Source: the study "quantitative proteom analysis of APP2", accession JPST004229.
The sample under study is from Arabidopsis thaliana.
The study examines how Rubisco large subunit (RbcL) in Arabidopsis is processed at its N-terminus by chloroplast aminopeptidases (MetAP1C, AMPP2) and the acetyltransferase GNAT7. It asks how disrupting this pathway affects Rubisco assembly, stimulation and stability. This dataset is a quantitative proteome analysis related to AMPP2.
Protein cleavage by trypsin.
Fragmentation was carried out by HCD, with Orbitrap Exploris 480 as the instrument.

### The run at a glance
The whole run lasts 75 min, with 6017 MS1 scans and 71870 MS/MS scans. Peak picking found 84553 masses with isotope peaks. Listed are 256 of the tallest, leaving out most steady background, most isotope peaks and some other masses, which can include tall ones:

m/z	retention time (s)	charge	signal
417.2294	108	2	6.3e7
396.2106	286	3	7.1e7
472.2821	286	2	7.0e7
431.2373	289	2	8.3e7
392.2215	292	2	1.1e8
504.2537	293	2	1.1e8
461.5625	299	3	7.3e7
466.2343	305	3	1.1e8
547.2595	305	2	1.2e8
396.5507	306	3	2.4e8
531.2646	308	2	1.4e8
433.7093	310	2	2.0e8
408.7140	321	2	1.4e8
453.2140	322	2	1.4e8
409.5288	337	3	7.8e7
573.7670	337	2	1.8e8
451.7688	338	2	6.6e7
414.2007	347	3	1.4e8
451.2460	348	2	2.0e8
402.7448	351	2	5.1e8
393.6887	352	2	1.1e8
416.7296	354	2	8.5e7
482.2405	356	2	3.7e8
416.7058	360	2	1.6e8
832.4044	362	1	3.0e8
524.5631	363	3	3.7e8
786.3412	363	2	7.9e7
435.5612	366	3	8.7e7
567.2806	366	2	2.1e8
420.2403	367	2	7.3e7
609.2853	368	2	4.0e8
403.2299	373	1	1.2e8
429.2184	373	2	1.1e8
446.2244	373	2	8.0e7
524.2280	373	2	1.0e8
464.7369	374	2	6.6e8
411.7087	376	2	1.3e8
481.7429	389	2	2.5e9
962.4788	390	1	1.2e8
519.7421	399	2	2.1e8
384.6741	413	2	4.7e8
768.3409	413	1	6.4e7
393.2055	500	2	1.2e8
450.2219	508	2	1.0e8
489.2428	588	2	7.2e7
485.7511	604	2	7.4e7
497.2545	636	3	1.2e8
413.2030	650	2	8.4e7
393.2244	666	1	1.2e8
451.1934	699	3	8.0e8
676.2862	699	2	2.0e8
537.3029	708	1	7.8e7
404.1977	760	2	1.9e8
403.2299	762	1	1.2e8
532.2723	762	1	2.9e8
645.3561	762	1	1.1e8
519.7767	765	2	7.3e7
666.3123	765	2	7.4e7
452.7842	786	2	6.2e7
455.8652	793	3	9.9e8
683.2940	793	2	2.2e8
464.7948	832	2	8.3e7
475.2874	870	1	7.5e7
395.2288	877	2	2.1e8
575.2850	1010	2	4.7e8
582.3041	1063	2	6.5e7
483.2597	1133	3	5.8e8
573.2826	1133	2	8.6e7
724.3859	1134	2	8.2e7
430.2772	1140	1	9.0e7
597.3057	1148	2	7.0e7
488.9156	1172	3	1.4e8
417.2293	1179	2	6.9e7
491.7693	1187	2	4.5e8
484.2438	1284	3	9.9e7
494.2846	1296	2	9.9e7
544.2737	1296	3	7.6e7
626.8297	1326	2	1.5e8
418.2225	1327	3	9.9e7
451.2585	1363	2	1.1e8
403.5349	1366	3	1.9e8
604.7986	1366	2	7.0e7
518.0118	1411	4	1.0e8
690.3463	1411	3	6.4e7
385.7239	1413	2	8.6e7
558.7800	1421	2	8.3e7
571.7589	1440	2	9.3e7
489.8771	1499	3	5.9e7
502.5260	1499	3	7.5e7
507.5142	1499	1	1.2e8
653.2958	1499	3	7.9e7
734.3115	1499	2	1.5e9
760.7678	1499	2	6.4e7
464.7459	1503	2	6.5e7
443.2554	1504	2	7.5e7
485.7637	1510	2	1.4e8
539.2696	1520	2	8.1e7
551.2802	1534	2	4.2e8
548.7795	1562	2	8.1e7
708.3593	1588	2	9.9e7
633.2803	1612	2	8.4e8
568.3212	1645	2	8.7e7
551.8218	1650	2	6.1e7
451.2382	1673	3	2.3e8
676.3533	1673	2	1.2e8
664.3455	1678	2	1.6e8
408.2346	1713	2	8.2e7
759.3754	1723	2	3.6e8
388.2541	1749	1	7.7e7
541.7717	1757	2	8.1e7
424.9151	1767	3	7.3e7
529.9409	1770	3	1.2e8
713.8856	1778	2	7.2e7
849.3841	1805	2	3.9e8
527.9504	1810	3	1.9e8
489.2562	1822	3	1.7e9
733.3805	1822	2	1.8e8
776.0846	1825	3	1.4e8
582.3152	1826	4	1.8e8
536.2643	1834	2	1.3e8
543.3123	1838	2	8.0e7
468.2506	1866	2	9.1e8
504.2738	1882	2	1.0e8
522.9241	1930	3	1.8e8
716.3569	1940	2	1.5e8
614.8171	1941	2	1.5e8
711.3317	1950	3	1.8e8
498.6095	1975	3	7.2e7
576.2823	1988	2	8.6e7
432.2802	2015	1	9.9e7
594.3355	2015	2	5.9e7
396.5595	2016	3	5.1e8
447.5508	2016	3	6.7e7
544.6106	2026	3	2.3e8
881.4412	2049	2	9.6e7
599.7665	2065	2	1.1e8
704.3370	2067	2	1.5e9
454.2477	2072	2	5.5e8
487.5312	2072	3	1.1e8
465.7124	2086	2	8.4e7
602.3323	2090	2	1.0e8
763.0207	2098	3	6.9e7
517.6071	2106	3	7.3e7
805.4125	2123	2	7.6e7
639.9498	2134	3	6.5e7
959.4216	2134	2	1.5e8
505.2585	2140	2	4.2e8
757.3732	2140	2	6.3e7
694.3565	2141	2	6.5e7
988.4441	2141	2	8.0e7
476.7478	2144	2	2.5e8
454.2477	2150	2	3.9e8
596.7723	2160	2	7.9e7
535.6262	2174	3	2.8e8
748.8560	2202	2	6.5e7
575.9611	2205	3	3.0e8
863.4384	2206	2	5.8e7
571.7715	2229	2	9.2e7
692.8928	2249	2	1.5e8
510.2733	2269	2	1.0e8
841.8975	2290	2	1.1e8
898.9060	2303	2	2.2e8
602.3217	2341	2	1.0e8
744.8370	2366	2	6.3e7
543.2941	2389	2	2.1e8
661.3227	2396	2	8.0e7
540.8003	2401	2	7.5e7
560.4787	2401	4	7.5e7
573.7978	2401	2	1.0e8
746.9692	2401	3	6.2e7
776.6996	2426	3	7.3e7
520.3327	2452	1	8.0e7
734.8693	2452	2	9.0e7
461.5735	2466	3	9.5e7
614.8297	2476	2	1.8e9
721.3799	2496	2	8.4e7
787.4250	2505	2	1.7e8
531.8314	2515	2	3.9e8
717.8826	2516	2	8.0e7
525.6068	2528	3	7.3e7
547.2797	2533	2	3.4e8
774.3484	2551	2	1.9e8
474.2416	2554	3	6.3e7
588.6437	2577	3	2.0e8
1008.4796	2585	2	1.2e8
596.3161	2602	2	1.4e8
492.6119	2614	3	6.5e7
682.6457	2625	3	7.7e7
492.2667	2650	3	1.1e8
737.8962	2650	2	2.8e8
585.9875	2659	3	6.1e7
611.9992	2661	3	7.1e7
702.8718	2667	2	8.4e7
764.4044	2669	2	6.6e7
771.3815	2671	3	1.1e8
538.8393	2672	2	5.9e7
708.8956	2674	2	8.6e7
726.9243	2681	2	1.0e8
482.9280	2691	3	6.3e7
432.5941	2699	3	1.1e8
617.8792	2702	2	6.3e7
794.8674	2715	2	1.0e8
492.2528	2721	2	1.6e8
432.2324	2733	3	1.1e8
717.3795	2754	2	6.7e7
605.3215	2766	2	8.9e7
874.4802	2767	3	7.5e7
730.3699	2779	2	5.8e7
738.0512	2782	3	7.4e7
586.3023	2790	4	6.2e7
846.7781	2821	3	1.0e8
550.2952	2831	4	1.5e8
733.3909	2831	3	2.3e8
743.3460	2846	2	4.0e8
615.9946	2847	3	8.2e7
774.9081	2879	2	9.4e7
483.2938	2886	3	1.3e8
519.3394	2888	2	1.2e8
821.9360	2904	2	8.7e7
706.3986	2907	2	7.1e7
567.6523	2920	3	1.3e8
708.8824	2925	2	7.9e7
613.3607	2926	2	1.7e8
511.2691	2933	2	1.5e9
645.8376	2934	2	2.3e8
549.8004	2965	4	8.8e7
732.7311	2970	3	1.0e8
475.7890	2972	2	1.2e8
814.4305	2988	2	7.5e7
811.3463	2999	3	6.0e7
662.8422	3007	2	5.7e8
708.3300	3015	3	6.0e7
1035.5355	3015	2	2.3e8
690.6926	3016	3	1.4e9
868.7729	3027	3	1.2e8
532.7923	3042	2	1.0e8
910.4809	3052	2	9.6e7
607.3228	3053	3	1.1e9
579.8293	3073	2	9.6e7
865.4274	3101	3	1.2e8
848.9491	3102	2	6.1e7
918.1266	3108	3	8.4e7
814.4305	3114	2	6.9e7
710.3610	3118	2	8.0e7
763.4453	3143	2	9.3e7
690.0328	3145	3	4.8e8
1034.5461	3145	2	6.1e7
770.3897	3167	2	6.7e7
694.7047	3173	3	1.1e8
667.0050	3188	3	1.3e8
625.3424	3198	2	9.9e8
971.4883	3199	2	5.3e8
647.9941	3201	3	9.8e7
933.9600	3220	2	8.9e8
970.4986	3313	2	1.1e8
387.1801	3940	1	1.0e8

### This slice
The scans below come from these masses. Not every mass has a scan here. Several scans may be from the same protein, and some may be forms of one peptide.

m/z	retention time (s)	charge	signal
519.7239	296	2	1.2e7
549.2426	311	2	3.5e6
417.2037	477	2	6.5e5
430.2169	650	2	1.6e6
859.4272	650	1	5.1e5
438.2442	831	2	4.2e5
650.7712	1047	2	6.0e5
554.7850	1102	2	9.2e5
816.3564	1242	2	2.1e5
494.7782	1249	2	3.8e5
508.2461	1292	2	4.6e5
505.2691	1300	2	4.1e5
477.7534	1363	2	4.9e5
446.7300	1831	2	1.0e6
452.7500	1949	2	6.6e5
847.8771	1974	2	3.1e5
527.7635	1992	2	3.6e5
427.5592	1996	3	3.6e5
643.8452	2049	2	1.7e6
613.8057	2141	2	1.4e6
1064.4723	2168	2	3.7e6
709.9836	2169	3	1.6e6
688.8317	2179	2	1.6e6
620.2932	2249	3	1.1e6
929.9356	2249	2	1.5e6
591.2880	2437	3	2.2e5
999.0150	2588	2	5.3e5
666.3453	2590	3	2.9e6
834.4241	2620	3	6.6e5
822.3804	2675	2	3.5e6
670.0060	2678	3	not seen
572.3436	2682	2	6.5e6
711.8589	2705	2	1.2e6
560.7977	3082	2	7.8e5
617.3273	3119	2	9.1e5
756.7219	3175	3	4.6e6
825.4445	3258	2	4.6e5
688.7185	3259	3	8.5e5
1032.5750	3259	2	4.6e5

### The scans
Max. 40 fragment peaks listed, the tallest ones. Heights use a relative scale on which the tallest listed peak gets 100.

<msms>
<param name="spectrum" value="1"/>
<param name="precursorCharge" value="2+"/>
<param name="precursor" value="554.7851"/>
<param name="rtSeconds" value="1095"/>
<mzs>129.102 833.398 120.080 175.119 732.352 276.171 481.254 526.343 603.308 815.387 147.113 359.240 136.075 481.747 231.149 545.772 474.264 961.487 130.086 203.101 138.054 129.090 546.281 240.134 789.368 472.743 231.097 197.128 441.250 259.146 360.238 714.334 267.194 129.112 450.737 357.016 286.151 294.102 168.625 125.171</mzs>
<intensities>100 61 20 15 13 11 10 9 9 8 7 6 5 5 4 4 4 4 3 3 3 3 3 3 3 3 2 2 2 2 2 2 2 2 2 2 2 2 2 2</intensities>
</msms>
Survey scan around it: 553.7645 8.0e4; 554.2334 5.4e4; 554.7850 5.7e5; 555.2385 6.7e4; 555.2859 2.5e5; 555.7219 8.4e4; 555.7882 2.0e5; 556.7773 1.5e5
Putative IDs:
1) FKTEEDAIR: 99%
Marked peaks:
833.398  y7
120.080  F immonium
175.119  y1
732.352  y6
276.171  b2
481.254  y8²⁺
603.308  y5
815.387  y7-H2O
359.240  y3
474.264  y4
961.487  y8
203.101  int TE-CO
472.743  y8-NH3²⁺
231.097  int TE
259.146  b2-NH3
714.334  y6-H2O
129.112  R immonium

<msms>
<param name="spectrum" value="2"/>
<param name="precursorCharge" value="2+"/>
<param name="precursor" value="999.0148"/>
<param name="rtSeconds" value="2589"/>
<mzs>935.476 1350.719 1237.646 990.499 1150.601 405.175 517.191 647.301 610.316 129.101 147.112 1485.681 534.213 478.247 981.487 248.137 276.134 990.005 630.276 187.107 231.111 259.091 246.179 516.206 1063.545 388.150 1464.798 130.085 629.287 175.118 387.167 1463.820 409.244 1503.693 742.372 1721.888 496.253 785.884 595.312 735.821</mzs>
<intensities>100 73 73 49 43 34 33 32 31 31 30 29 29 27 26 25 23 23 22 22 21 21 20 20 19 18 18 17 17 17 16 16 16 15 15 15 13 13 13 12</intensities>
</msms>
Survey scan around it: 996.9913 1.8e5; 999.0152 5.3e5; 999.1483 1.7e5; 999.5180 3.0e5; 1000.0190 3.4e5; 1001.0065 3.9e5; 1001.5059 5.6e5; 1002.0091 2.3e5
Putative IDs:
1) QFEEILSSKPEVNSYVK: 99%
Marked peaks:
935.476  y8
1350.719  y12
1237.646  y11
990.499  p-NH3²⁺
1150.601  y10
405.175  b3
517.191  b4-NH3
647.301  b5
610.316  y5
129.101  y1-H2O
147.112  y1
534.213  b4
248.137  a2
276.134  b2
990.005  p-H2O²⁺
630.276  b5-NH3
259.091  int EE
246.179  y2
516.206  b4-H2O
388.150  b3-NH3
130.085  y1-NH3
629.287  b5-H2O
387.167  b3-H2O
1463.820  y13
409.244  y3
742.372  b6-H2O
1721.888  y15
785.884  b14-H2O²⁺

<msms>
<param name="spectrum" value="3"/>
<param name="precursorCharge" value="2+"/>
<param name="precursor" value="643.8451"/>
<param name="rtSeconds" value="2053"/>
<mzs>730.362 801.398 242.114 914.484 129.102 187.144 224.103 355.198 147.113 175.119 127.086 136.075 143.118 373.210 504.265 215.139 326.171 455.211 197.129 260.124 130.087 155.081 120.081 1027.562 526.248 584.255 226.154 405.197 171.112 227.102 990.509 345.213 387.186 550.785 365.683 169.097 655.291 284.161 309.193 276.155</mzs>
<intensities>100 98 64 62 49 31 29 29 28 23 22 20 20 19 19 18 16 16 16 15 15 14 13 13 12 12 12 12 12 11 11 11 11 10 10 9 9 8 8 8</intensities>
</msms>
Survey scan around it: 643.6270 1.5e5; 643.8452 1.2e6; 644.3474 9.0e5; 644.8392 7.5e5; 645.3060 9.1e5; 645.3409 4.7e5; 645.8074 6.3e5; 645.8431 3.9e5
Putative IDs:
1) ASTLIAPEVEEK: 99%
Marked peaks:
730.362  y6
801.398  y7
242.114  b3-H2O
914.484  y8
129.102  y1-H2O
187.144  int TL-CO
355.198  b4-H2O
147.113  y1
373.210  b4
504.265  y4
215.139  int TL
326.171  int PEV
455.211  int PEVE
197.129  int TL-H2O
260.124  b3
130.087  y1-NH3
1027.562  y9
584.255  int PEVEE
405.197  y3
227.102  int PE
345.213  a4
387.186  y3-H2O
365.683  y6²⁺
169.097  int AP
276.155  y2

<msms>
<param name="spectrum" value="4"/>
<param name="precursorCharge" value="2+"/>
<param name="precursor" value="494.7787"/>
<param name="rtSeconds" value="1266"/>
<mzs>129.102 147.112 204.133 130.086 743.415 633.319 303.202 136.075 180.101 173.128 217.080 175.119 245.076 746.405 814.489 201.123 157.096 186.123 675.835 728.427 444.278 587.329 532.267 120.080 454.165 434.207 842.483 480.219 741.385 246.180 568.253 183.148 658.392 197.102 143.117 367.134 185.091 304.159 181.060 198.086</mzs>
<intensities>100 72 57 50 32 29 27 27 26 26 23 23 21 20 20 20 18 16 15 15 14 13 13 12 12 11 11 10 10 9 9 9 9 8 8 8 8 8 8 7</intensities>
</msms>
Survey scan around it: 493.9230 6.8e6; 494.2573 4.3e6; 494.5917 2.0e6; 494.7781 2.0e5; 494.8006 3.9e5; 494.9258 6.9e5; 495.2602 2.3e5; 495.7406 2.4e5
Putative IDs:
1) LM(ox)AAAAPTVK: 90%
Marked peaks:
129.102  y1-H2O
147.112  y1
130.086  y1-NH3
728.427  y8
444.278  y4
246.180  y2

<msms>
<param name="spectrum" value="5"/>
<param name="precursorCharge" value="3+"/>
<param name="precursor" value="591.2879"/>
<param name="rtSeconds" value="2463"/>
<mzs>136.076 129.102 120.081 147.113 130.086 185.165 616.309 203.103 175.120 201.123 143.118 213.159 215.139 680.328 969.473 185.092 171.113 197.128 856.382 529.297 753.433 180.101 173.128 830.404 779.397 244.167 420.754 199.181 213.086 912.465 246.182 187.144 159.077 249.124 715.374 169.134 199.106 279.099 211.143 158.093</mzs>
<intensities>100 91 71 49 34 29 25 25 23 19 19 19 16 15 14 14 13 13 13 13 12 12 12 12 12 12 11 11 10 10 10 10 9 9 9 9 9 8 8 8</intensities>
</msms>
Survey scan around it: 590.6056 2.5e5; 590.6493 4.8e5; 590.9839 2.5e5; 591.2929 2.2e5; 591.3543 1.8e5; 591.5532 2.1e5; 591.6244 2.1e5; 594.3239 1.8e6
Putative IDs:
1) KTSAEYVYDVPEGWK: 90%
Marked peaks:
136.076  Y immonium
129.102  y1-H2O
147.113  y1
130.086  y1-NH3
616.309  y5
680.328  b6
830.404  y7
779.397  b7
715.374  y6

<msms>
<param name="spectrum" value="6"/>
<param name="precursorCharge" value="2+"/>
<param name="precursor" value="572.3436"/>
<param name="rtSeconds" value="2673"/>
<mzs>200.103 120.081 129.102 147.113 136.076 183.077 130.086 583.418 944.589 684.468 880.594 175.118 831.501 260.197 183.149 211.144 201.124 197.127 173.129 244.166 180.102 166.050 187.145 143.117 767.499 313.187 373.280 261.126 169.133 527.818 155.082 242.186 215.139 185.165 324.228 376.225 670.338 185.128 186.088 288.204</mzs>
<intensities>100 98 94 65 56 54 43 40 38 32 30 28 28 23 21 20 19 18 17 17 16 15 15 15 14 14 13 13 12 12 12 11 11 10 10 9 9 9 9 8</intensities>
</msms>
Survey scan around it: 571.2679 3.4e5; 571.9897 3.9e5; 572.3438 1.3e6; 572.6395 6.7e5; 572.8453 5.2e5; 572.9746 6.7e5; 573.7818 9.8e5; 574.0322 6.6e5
Putative IDs:
1) AQLM(ox)TPLLLK: 99%
Marked peaks:
200.103  b2
129.102  y1-H2O
147.113  y1
183.077  b2-NH3
130.086  y1-NH3
583.418  y5
944.589  y8
684.468  y6
831.501  y7
260.197  y2
183.149  int PL-CO
211.144  int PL
767.499  y7-CH4SO
313.187  b3
373.280  y3
261.126  int LM(ox)
527.818  y9-H2O²⁺
242.186  y2-H2O
324.228  int PLL

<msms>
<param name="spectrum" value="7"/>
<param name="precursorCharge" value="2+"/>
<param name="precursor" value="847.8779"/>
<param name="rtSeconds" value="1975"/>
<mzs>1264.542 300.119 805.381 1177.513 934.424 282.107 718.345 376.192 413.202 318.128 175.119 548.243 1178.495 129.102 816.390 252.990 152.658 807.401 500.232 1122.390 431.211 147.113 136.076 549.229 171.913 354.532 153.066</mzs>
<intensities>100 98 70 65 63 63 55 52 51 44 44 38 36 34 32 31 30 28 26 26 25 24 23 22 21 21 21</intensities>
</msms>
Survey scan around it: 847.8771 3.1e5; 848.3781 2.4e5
Putative IDs:
1) (ac)-SSTLSNEESGLGDSNR: 99%
Marked peaks:
1264.542  y12
300.119  b3-H2O
805.381  y8
1177.513  y11
934.424  y9
718.345  y7
376.192  y3
413.202  b4-H2O
318.128  b3
175.119  y1
548.243  y5
500.232  b5-H2O
431.211  b4

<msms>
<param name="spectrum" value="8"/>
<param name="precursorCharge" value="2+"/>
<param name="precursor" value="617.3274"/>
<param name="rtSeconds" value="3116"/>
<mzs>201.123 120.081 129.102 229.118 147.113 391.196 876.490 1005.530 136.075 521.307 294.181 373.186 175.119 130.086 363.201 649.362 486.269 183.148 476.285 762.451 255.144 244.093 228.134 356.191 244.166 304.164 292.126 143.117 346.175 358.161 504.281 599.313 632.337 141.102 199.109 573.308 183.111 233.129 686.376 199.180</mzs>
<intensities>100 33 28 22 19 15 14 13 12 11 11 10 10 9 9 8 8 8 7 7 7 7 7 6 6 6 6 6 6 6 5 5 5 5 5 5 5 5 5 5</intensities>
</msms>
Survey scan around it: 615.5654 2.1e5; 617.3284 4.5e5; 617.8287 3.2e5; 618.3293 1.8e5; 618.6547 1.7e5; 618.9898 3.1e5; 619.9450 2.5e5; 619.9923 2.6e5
Putative IDs:
1) DLENLQNLFK: 99%
Marked peaks:
201.123  a2
120.081  F immonium
129.102  y1-H2O
229.118  b2
147.113  y1
876.490  y7
1005.530  y8
521.307  y4
294.181  y2
130.086  y1-NH3
649.362  y5
762.451  y6
244.093  int EN
228.134  int NL
356.191  int NLQ
358.161  b3
504.281  y4-NH3
632.337  y5-NH3

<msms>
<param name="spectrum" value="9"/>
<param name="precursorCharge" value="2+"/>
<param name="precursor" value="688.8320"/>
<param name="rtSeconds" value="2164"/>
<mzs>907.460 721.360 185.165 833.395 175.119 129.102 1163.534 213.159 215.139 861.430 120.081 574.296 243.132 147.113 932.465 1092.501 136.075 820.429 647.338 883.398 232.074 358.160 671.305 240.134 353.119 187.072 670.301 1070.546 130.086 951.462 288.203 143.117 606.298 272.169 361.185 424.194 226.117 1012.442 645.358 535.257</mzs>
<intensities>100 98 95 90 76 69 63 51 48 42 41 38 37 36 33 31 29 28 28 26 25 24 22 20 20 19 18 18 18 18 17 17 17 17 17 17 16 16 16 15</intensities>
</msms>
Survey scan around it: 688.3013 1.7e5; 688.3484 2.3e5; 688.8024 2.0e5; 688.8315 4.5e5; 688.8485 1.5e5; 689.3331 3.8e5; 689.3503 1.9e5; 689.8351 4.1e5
Putative IDs:
1) LEDASPLEIM(ox)DK: 55%
2) another sequence or form: 45%
Marked peaks:
129.102  y1-H2O
215.139  a2
861.430  y7
243.132  b2
147.113  y1
358.160  b3
130.086  y1-NH3

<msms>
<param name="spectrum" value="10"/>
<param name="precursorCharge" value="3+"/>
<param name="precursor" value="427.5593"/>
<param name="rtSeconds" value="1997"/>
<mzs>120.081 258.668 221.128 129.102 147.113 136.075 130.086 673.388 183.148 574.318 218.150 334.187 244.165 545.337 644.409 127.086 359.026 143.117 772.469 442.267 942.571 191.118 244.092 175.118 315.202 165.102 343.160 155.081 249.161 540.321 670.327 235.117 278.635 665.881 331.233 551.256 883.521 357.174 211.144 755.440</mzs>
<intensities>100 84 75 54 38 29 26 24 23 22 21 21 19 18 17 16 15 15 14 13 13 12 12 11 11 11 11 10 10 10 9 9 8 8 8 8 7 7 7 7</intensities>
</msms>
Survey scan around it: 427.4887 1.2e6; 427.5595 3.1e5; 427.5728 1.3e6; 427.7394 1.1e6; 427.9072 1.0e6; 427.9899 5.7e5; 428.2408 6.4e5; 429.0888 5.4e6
Putative IDs:
1) GAGHEVPLFEPK: 75%
2) another sequence or form: 25%
Marked peaks:
120.081  F immonium
129.102  y1-H2O
147.113  y1
130.086  y1-NH3
244.165  y2
551.256  b6

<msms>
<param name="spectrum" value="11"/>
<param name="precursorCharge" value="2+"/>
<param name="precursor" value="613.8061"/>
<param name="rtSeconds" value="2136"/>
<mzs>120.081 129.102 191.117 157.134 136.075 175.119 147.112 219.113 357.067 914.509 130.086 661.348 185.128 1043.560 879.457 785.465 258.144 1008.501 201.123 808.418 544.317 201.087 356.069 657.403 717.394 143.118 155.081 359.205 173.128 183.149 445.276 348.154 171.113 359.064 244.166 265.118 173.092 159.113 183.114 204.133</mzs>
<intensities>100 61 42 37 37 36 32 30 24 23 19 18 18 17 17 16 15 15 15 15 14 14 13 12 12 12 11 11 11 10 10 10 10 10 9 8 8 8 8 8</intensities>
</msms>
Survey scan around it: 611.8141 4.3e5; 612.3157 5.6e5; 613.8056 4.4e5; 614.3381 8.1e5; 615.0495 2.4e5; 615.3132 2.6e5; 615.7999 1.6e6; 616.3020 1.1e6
Putative IDs:
1) FAEAFSEAVQK: 99%
Marked peaks:
120.081  F immonium
129.102  y1-H2O
191.117  a2
147.112  y1
219.113  b2
130.086  y1-NH3
661.348  y6
879.457  y8
258.144  y2-NH3
1008.501  y9
808.418  y7
201.087  int AE
143.118  int AV-CO
445.276  y4
348.154  b3
171.113  int AV
173.092  int AE-CO

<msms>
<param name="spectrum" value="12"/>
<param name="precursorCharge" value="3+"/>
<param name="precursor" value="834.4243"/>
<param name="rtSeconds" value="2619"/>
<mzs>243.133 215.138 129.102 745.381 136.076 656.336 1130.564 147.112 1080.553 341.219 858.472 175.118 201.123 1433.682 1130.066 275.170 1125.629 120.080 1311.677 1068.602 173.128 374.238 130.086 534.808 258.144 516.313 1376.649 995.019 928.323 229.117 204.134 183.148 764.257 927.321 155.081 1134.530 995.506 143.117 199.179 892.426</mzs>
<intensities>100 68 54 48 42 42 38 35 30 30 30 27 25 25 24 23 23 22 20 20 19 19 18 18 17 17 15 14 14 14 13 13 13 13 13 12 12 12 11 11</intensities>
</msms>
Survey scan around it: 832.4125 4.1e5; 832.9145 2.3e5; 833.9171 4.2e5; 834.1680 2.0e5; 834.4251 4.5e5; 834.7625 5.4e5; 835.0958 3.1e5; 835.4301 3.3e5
Putative IDs:
1) LEVGDGFRDGTTQGPLINDAAVQK: 90%
Marked peaks:
243.133  b2
215.138  a2
129.102  y1-H2O
745.381  y7
1130.564  y22²⁺ isotope
147.112  y1
1080.553  y21²⁺
341.219  int LIN
858.472  y8
201.123  int EV-CO
1433.682  b14
1130.066  y22²⁺
275.170  y2
1125.629  y11
120.080  F immonium
1068.602  y10
374.238  y3
130.086  y1-NH3
534.808  y10²⁺
258.144  y2-NH3
516.313  y5
1376.649  b13
229.117  int EV
155.081  int GP

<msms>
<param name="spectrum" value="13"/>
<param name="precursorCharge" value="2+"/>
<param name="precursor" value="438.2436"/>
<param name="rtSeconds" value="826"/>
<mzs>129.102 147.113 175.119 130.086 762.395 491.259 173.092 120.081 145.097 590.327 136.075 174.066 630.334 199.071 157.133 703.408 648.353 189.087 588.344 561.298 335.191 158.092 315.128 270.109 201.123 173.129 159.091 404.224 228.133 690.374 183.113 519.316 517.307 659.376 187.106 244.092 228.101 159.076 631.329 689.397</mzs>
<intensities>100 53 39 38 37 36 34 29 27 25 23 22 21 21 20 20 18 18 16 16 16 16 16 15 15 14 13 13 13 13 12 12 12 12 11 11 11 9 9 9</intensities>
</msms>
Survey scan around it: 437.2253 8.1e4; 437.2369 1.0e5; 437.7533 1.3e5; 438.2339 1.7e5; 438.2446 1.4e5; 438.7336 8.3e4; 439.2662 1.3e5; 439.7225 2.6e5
Putative IDs:
1) INEAISTK: 85%
2) another sequence or form: 15%
Marked peaks:
129.102  y1-H2O
147.113  y1
130.086  y1-NH3
762.395  y7
648.353  y6
335.191  y3
315.128  int NEA
228.133  b2
519.316  y5
631.329  y6-NH3

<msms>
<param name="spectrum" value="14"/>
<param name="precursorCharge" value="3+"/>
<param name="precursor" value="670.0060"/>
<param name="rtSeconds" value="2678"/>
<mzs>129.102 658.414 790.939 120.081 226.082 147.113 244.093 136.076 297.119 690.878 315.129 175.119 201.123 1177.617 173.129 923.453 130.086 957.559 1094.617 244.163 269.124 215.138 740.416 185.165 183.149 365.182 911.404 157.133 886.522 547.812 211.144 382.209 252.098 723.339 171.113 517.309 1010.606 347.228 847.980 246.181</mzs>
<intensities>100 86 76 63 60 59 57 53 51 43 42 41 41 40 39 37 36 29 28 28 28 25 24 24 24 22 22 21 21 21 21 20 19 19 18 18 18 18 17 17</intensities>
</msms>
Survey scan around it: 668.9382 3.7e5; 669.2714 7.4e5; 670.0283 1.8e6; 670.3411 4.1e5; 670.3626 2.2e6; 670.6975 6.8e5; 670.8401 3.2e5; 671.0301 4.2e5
Putative IDs:
1) LPDDFDKPEFSTVTIQR: 90%
Marked peaks:
120.081  F immonium
175.119  y1
1177.617  y10
183.149  a2
911.404  b8-NH3
211.144  b2
517.309  y4
Probably mixed in: ENAITVGTQHALDPLTTVK/3 at m/z 670.03, with y1 147.113, b2 244.093, y2 246.181, b3 315.129, y3 347.228, y6 658.414, y8 886.522, y9 957.559, y10 1094.617

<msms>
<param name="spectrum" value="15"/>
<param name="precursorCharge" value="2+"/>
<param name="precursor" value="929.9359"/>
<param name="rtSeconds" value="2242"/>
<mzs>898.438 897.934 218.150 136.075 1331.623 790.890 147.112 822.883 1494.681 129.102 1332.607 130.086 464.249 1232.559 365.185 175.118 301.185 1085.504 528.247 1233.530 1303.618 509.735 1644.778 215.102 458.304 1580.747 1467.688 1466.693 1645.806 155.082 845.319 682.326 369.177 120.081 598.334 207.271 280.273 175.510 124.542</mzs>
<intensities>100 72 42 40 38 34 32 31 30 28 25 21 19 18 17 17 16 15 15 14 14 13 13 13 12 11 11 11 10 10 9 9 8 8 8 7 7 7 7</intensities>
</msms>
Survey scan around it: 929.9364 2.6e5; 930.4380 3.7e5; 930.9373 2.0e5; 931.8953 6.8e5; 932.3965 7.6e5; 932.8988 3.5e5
Putative IDs:
1) (ac)-ATPGASSARDEFVYM(ox)AK: 99%
Marked peaks:
898.438  p-CH4SO²⁺ isotope
897.934  p-CH4SO²⁺
218.150  y2
136.075  Y immonium
1331.623  b13
790.890  y15-CH4SO²⁺
147.112  y1
822.883  y15²⁺
1494.681  b14
129.102  y1-H2O
1332.607  y11
130.086  y1-NH3
464.249  y4-CH4SO
1232.559  b12
365.185  y3
301.185  y3-CH4SO
1085.504  b11
528.247  y4
1303.618  a13
509.735  y8²⁺
1644.778  y15
215.102  b2
1467.688  a14 isotope
1466.693  a14
155.082  int PG
369.177  b4
120.081  F immonium

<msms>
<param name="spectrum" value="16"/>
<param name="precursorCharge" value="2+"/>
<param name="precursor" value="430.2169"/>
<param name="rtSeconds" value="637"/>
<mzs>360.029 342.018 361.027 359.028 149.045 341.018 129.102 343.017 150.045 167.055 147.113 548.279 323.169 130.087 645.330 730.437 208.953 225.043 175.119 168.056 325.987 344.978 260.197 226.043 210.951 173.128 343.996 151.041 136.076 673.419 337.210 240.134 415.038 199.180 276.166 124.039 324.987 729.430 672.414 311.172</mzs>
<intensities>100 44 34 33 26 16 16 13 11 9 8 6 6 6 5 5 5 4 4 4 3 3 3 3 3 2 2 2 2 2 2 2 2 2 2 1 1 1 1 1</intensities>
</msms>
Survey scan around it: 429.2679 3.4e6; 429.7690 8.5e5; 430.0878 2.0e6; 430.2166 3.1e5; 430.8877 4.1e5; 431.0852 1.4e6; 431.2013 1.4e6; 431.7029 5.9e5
Putative IDs:
1) (ac)-ATPGASSAR: 90%
Marked peaks:
548.279  y6
323.169  y7²⁺
645.330  y7
175.119  y1

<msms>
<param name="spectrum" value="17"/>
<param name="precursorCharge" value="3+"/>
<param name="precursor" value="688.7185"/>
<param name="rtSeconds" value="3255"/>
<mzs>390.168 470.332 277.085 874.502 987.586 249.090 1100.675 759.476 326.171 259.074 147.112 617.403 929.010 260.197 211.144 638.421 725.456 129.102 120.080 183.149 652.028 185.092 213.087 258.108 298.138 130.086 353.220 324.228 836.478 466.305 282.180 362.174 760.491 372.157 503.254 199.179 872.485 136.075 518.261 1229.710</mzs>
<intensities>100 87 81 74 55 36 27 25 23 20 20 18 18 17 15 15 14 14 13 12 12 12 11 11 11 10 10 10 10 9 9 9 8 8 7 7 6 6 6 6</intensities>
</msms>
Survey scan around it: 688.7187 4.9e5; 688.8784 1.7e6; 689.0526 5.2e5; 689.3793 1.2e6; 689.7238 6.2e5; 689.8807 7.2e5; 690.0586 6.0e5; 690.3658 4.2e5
Putative IDs:
1) APIAILGAEIDQM(ox)SPPALLK: 90%
Marked peaks:
147.112  y1
260.197  y2
638.421  y6
725.456  y7
129.102  y1-H2O
130.086  y1-NH3
353.220  b4
836.478  b9
466.305  b5
282.180  b3
872.485  y8
Probably mixed in: M(ox)ELIDAAFPLLK/2 at m/z 688.88, with b2 277.085, b3 390.168, y4 470.332, b4 503.254, y5 617.403, y7 759.476, y8 874.502, y9 987.586, y10 1100.675, y11 1229.710

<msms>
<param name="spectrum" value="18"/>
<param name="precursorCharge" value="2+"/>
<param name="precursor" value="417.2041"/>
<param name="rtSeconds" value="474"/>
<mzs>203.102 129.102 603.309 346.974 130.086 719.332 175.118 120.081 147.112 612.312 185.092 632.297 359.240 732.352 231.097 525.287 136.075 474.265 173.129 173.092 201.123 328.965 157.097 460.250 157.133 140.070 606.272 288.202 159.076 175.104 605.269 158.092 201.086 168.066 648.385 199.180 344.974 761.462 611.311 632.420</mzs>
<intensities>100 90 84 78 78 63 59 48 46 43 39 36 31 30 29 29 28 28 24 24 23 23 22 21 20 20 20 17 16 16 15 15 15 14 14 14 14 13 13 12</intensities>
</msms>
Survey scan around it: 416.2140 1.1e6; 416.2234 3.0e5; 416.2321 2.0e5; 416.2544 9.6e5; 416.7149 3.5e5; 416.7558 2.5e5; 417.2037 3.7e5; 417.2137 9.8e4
Compared with scan 1, this peptide measures about 275.16 Da lighter. Recurring here: scan 1's y1, y3, y4, y5 and y6.
Putative IDs:
1) TEEDAIR: 95%
Marked peaks:
203.102  a2
603.309  y5
175.118  y1
359.240  y3
732.352  y6
231.097  b2
474.265  y4
288.202  y2
158.092  y1-NH3

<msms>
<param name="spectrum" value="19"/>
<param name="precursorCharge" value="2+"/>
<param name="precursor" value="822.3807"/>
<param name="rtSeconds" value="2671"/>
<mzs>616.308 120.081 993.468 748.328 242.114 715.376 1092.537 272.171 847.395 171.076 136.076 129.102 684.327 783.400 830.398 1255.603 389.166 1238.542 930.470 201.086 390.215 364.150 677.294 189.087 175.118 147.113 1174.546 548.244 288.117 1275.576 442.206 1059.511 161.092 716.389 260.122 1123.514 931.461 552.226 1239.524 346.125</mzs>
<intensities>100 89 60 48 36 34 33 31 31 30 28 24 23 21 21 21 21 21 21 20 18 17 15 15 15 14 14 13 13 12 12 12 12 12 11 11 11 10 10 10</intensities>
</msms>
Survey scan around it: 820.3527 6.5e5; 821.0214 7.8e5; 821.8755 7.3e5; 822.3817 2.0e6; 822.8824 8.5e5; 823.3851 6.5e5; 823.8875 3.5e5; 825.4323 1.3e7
Compared with scan 5, the neutral mass is about 128.10 Da lighter. Recurring here: scan 5's y1, y5, y6 and y7. Moved by the same mass: scan 5's b6 to 552.226 (b5 here).
Putative IDs:
1) TSAEYVYDVPEGWK: 99%
Marked peaks:
616.308  y5
993.468  y8
242.114  b3-H2O
715.376  y6
1092.537  y9
171.076  b2-H2O
136.076  Y immonium
129.102  y1-H2O
830.398  y7
1255.603  y10
389.166  b4
201.086  int AE
390.215  y3
364.150  int AEY
189.087  b2
147.113  y1
288.117  int SAE
161.092  a2
260.122  b3
552.226  b5

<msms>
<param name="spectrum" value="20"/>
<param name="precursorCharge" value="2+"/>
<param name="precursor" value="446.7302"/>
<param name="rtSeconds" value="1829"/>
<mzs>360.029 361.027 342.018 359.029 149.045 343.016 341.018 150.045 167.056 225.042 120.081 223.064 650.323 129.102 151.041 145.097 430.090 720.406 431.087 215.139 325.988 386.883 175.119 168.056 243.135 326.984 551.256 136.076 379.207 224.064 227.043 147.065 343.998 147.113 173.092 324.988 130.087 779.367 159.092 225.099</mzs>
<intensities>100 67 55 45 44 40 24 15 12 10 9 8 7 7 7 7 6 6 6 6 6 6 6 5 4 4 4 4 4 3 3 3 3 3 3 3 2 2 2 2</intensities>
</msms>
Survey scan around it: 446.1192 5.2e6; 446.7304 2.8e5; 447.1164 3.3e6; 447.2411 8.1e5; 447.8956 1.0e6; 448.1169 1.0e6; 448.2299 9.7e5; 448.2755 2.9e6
Putative IDs:
1) LEVGDGFR: 90%
Marked peaks:
120.081  F immonium
650.323  y6
215.139  a2
175.119  y1
243.135  b2
551.256  y5
379.207  y3
779.367  y7

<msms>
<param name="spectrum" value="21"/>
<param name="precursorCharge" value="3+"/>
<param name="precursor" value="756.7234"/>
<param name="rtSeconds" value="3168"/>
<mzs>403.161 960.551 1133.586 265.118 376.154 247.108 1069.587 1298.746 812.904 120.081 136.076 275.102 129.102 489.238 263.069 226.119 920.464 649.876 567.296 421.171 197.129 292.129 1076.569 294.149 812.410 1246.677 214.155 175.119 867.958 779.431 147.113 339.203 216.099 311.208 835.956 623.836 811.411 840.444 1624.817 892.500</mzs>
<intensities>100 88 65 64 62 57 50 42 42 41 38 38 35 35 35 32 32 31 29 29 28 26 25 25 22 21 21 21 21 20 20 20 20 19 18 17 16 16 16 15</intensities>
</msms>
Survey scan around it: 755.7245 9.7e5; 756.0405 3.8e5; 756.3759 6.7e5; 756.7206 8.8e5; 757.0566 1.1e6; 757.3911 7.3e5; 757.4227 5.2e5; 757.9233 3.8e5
Putative IDs:
1) EYQIIDM(ox)LIGPTLKDEVM(ox)K: 90%
Marked peaks:
403.161  b3-H2O
1133.586  y10
265.118  a2
376.154  int IDM(ox)
1069.587  y10-CH4SO
136.076  Y immonium
275.102  b2-H2O
129.102  y1-H2O
489.238  int IIDM(ox)
567.296  y10²⁺
421.171  b3
1076.569  y9
294.149  y2
1246.677  y11
867.958  y15²⁺
147.113  y1
835.956  y15-CH4SO²⁺
623.836  y11²⁺
811.411  y14²⁺

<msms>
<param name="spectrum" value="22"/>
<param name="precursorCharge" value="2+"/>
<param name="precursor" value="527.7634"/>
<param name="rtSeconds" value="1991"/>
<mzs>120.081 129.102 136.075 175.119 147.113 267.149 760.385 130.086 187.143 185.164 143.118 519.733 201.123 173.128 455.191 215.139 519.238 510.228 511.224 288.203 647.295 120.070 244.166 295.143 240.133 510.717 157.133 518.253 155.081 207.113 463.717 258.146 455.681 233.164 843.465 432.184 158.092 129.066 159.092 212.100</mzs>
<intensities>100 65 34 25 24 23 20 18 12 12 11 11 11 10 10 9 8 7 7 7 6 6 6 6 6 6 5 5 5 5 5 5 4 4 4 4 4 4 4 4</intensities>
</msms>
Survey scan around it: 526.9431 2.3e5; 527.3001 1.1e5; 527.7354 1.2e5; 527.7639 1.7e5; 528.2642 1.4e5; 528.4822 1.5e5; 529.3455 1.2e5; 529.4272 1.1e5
Putative IDs:
1) FFLENQEK: 98%
Marked peaks:
120.081  F immonium
129.102  y1-H2O
147.113  y1
267.149  a2
760.385  y6
130.086  y1-NH3
647.295  y5
295.143  b2
518.253  y4
258.146  y2-H2O

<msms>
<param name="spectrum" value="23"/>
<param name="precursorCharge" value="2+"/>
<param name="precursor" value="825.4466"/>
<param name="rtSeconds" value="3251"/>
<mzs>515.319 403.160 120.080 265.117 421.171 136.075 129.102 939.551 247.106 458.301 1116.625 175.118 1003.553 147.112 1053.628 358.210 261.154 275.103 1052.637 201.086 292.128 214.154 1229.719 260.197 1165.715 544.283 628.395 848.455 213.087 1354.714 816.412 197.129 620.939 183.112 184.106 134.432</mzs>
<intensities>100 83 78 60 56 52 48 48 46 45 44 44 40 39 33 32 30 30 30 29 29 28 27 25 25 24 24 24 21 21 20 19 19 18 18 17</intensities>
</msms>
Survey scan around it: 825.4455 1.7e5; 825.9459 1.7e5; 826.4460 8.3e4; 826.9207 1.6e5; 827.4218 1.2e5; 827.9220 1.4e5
Relative to scan 21, this peptide measures about 618.27 Da lighter. The peaks in common include scan 21's b3 and y1. Moved by the same mass: that scan's y9 to 458.301 (y4 here), y10 to 515.319 (y5 here), y11 to 628.395 (y6 here).
Putative IDs:
1) EYQIIDM(ox)LIGPTLK: 99%
Marked peaks:
515.319  y5
403.160  b3-H2O
265.117  a2
421.171  b3
136.075  Y immonium
129.102  y1-H2O
939.551  y9-CH4SO
458.301  y4
1116.625  y10
1003.553  y9
147.112  y1
275.103  b2-H2O
1052.637  y10-CH4SO
292.128  int YQ
1229.719  y11
260.197  y2
1165.715  y11-CH4SO
628.395  y6

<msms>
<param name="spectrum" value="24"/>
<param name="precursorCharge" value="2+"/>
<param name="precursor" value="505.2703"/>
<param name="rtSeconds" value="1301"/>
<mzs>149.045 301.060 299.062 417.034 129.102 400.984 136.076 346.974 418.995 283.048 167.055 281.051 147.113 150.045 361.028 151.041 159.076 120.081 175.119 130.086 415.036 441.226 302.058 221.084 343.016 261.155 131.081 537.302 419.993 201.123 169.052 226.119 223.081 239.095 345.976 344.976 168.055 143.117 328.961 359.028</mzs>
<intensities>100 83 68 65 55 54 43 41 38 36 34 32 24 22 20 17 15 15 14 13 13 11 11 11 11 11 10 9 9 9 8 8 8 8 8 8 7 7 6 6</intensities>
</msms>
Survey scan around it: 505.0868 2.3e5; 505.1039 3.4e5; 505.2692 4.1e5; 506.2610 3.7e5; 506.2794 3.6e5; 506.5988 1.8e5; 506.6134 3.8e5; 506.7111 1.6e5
Putative IDs:
1) TGSNLYLNK: 90%
Marked peaks:
129.102  y1-H2O
136.076  Y immonium
147.113  y1
159.076  b2
130.086  y1-NH3
261.155  y2
131.081  a2
537.302  y4

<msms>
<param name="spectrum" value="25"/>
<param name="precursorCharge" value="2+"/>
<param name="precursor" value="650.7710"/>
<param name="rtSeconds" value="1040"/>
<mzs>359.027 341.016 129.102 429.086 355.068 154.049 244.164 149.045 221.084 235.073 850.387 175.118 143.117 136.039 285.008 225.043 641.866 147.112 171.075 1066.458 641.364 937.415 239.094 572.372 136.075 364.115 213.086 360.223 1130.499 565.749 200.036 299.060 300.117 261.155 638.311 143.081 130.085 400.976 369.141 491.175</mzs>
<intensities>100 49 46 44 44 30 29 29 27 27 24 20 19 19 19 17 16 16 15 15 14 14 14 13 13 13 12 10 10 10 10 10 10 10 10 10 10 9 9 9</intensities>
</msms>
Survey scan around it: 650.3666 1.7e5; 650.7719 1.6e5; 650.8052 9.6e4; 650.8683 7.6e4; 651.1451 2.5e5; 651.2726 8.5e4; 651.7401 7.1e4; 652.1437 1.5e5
Putative IDs:
1) SM(ox)ESPDYDVNK: 99%
Marked peaks:
129.102  y1-H2O
235.073  b2
850.387  y7
147.112  y1
171.075  b2-CH4SO
1066.458  y9
937.415  y8
136.075  Y immonium
364.115  b3
360.223  y3
300.117  b3-CH4SO
261.155  y2
638.311  y5
130.085  y1-NH3

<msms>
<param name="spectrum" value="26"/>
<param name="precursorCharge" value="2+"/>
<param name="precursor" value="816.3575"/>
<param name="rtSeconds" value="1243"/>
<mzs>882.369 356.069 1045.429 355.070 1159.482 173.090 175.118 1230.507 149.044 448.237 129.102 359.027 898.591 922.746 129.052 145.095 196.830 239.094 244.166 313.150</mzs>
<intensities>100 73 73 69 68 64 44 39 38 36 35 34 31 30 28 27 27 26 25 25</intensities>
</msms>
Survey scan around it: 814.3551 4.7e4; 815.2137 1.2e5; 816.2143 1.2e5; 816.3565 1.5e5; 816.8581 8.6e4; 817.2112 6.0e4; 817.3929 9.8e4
Putative IDs:
1) TAASAANYGGYGGNSDR: 90%
Marked peaks:
882.369  y9
1045.429  y10
1159.482  y11
173.090  b2
175.118  y1
1230.507  y12
145.095  a2
313.150  b4-H2O

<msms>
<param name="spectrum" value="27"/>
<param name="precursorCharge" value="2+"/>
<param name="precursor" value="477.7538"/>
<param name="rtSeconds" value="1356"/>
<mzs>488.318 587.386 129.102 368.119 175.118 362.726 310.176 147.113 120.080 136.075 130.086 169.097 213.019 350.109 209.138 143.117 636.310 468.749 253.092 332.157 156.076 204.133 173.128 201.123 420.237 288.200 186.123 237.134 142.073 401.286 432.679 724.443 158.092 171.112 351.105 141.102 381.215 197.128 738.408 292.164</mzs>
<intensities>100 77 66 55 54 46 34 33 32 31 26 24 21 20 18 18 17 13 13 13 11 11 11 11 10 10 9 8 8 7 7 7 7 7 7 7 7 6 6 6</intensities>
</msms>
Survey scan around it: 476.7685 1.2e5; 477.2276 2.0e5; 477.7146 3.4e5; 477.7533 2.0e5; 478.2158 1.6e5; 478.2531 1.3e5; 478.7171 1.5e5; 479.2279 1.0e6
Putative IDs:
1) DDHVSLIR: 99%
Marked peaks:
488.318  y4
587.386  y5
368.119  b3
175.118  y1
362.726  y6²⁺
350.109  b3-H2O
209.138  int HV-CO
468.749  p-H2O²⁺
253.092  int DH
173.128  int SL-CO
201.123  int SL
420.237  y7²⁺
288.200  y2
237.134  int HV
401.286  y3
724.443  y6
158.092  y1-NH3

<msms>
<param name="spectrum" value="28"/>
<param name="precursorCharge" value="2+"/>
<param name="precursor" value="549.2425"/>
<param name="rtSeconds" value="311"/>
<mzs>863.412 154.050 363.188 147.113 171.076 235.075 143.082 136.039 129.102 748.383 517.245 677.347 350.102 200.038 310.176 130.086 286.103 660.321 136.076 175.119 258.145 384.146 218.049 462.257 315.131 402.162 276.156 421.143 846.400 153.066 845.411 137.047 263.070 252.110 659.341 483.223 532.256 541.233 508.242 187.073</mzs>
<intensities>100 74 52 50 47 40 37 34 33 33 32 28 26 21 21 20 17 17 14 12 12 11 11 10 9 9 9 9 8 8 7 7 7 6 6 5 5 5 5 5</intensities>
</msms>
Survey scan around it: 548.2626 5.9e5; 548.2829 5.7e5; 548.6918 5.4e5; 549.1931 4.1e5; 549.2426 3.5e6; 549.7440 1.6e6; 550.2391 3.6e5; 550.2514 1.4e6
Putative IDs:
1) SM(ox)DAQSVSEK: 99%
Marked peaks:
863.412  y8
363.188  y3
147.113  y1
171.076  b2-CH4SO
235.075  b2
129.102  y1-H2O
748.383  y7
517.245  p-CH4SO²⁺
677.347  y6
350.102  b3
130.086  y1-NH3
286.103  b3-CH4SO
660.321  y6-NH3
258.145  y2-H2O
462.257  y4
315.131  int DAQ
402.162  int DAQS
276.156  y2
421.143  b4
263.070  int M(ox)D
659.341  y6-H2O
187.073  int DA

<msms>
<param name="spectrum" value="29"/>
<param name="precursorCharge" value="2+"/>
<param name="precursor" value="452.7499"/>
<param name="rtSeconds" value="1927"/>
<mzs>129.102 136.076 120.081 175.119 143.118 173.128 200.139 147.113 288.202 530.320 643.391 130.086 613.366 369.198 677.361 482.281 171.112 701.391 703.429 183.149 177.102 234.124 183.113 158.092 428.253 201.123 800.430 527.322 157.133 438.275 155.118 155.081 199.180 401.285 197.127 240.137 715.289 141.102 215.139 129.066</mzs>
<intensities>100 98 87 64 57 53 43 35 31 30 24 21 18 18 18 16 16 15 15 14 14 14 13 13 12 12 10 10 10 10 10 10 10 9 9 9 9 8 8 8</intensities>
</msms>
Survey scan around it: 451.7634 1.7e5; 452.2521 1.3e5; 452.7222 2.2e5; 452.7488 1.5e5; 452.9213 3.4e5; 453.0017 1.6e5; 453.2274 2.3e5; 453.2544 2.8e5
Putative IDs:
1) GAVM(ox)EILR: 99%
Marked peaks:
175.119  y1
200.139  a3
288.202  y2
530.320  y4
613.366  y5-CH4SO
677.361  y5
158.092  y1-NH3
401.285  y3
129.066  b2

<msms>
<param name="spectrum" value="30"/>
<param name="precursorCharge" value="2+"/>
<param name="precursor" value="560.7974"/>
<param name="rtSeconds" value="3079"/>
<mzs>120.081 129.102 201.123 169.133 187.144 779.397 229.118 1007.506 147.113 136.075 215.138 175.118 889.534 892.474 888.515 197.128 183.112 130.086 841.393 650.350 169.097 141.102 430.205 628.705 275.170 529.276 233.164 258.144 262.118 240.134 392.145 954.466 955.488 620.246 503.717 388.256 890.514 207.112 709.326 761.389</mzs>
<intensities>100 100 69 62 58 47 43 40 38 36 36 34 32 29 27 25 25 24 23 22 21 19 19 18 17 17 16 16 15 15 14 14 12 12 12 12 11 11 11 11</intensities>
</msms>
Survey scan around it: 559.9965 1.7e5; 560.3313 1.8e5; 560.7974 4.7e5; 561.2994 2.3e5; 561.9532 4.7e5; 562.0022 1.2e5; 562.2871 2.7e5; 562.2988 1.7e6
Putative IDs:
1) LDIEDFLQK: 99%
Marked peaks:
120.081  F immonium
129.102  y1-H2O
201.123  a2
779.397  y6
229.118  b2
1007.506  y8
147.113  y1
892.474  y7
130.086  y1-NH3
650.350  y5
275.170  y2
258.144  y2-NH3
392.145  int EDF
388.256  y3
761.389  y6-H2O

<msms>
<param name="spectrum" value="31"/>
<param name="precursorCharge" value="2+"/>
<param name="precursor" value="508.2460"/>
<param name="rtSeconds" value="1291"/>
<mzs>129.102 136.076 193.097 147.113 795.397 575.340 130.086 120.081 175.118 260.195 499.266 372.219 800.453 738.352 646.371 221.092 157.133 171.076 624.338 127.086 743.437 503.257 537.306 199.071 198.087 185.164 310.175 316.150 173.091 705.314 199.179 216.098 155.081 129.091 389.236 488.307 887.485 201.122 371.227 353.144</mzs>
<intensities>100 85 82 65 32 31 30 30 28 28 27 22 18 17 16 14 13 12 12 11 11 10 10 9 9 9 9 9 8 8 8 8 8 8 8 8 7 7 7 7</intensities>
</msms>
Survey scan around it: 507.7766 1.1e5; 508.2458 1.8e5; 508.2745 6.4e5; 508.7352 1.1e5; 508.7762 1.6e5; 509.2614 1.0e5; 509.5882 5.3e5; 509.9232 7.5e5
Putative IDs:
1) GYGNSLNYK: 99%
Marked peaks:
129.102  y1-H2O
136.076  Y immonium
193.097  a2
147.113  y1
795.397  y7
130.086  y1-NH3
221.092  b2
624.338  y5
537.306  y4
310.175  y2
201.122  int SL
Probably mixed in: QSGPASVEIK/2 at m/z 508.28, with b2 216.098, y2 260.195, y3 389.236, y4 488.307, y5 575.340, y8 800.453, y9 887.485

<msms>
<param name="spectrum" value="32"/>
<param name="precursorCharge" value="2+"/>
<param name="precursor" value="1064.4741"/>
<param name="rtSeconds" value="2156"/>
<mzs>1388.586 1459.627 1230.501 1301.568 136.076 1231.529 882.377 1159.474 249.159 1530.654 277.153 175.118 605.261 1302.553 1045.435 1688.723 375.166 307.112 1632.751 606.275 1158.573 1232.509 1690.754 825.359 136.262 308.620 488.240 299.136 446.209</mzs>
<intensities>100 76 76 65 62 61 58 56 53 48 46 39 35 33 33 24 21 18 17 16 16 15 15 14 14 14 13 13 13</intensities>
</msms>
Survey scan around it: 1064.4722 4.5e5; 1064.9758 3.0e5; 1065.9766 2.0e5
Relative to scan 26, this peptide measures about 496.23 Da heavier. The peaks in common include scan 26's y1, y9, y10, y11 and y12.
Putative IDs:
1) IYYGTAASAANYGGYGGNSDR: 99%
Marked peaks:
1388.586  y14
1459.627  y15
1230.501  y12
1301.568  y13
136.076  Y immonium
882.377  y9
1159.474  y11
249.159  a2
1530.654  y16
277.153  b2
175.118  y1
605.261  y6
1045.435  y10
1688.723  y18
825.359  y8

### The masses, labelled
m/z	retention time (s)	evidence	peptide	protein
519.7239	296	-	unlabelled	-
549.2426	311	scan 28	SM(ox)DAQSVSEK	ALDH5F1
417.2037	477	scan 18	TEEDAIR	ALDH5F1
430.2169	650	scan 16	(ac)-ATPGASSAR	GRF1
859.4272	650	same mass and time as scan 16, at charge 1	(ac)-ATPGASSAR	GRF1
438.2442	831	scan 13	INEAISTK	Large ribosomal subunit protein bL9c (A0A7G2EQ94)
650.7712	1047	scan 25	SM(ox)ESPDYDVNK	Large ribosomal subunit protein bL9c (A0A7G2EQ94)
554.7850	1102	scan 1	FKTEEDAIR	ALDH5F1
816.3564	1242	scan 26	TAASAANYGGYGGNSDR	At3g63540
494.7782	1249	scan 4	LM(ox)AAAAPTVK	ALDH5F1
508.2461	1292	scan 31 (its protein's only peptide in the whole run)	GYGNSLNYK	Multiple inositol polyphosphate phosphatase 1 (A0A7G2DS08) (rests on one peptide)
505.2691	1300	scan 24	TGSNLYLNK	SCPL24 (or a close relative)
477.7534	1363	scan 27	DDHVSLIR	GRF1
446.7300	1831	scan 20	LEVGDGFR	ALDH5F1
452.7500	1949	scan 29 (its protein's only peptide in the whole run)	GAVM(ox)EILR	Putative extensin (Q9ZNU3) (rests on one peptide)
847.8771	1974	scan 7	(ac)-SSTLSNEESGLGDSNR	At3g51890
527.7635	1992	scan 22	FFLENQEK	At3g51890
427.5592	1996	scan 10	GAGHEVPLFEPK (uncertain)	SCPL24, if the peptide is right
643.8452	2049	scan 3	ASTLIAPEVEEK	APR2
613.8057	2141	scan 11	FAEAFSEAVQK	ALDH5F1
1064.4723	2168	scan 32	IYYGTAASAANYGGYGGNSDR	At3g63540
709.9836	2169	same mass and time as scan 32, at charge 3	IYYGTAASAANYGGYGGNSDR	At3g63540
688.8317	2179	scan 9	LEDASPLEIM(ox)DK (uncertain)	APR2, if the peptide is right
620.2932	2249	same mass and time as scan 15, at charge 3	(ac)-ATPGASSARDEFVYM(ox)AK	GRF1
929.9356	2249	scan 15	(ac)-ATPGASSARDEFVYM(ox)AK	GRF1
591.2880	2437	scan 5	KTSAEYVYDVPEGWK	At3g63540
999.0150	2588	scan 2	QFEEILSSKPEVNSYVK	Dienelactone hydrolase domain-containing protein (A0A654FBX6)
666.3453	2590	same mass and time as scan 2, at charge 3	QFEEILSSKPEVNSYVK	Dienelactone hydrolase domain-containing protein (A0A654FBX6)
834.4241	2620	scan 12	LEVGDGFRDGTTQGPLINDAAVQK	ALDH5F1
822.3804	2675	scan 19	TSAEYVYDVPEGWK	At3g63540
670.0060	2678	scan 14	LPDDFDKPEFSTVTIQR	Large ribosomal subunit protein bL9c (A0A7G2EQ94)
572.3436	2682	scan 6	AQLM(ox)TPLLLK	Large ribosomal subunit protein bL9c (A0A7G2EQ94)
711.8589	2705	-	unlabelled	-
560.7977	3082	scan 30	LDIEDFLQK	At5g66470
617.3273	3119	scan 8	DLENLQNLFK	Plasma membrane fusion protein (F4K329)
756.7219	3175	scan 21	EYQIIDM(ox)LIGPTLKDEVM(ox)K	RPS2C
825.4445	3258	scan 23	EYQIIDM(ox)LIGPTLK	RPS2C
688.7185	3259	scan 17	APIAILGAEIDQM(ox)SPPALLK	Dienelactone hydrolase domain-containing protein (A0A654FBX6)
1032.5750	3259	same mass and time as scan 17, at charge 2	APIAILGAEIDQM(ox)SPPALLK	Dienelactone hydrolase domain-containing protein (A0A654FBX6)

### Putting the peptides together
- Scans 1, 4, 11, 12, 18, 20 and 28: 7 peptides of Succinate-semialdehyde dehydrogenase, mitochondrial (ALDH5F1, Q9SAK4). These scans cover residues 35-44, 283-292, 347-381 and 439-447 of its 528 residues.
- Scans 2 and 17: 2 peptides of Dienelactone hydrolase domain-containing protein (At3g23600, A0A654FBX6). These scans cover residues 163-199 of its 239 residues.
- Scans 5, 19, 26 and 32: 4 peptides of Thylakoid lumenal 19 kDa protein, chloroplastic (At3g63540, P82658). These scans cover residues 60-95 of its 229 residues.
- Scans 6, 13, 14 and 25: 4 peptides of Large ribosomal subunit protein bL9c (AT9943_LOCUS12757, A0A7G2EQ94). These scans cover residues 34-41, 525-541, 698-708 and 909-918 of its 1021 residues.
- Scans 7 and 22: 2 peptides of Clathrin light chain 3 (At3g51890, F4J5M9). These scans cover residues 2-17 and 157-164 of its 258 residues.
- Scans 15, 16 and 27: 3 peptides of 14-3-3-like protein GF14 chi (GRF1, P42643). These scans cover residues 2-18 and 84-91 of its 267 residues.
- Scans 21 and 23: 2 peptides of Small ribosomal subunit protein uS5x (RPS2C, P49688). These scans cover residues 84-102 of its 285 residues.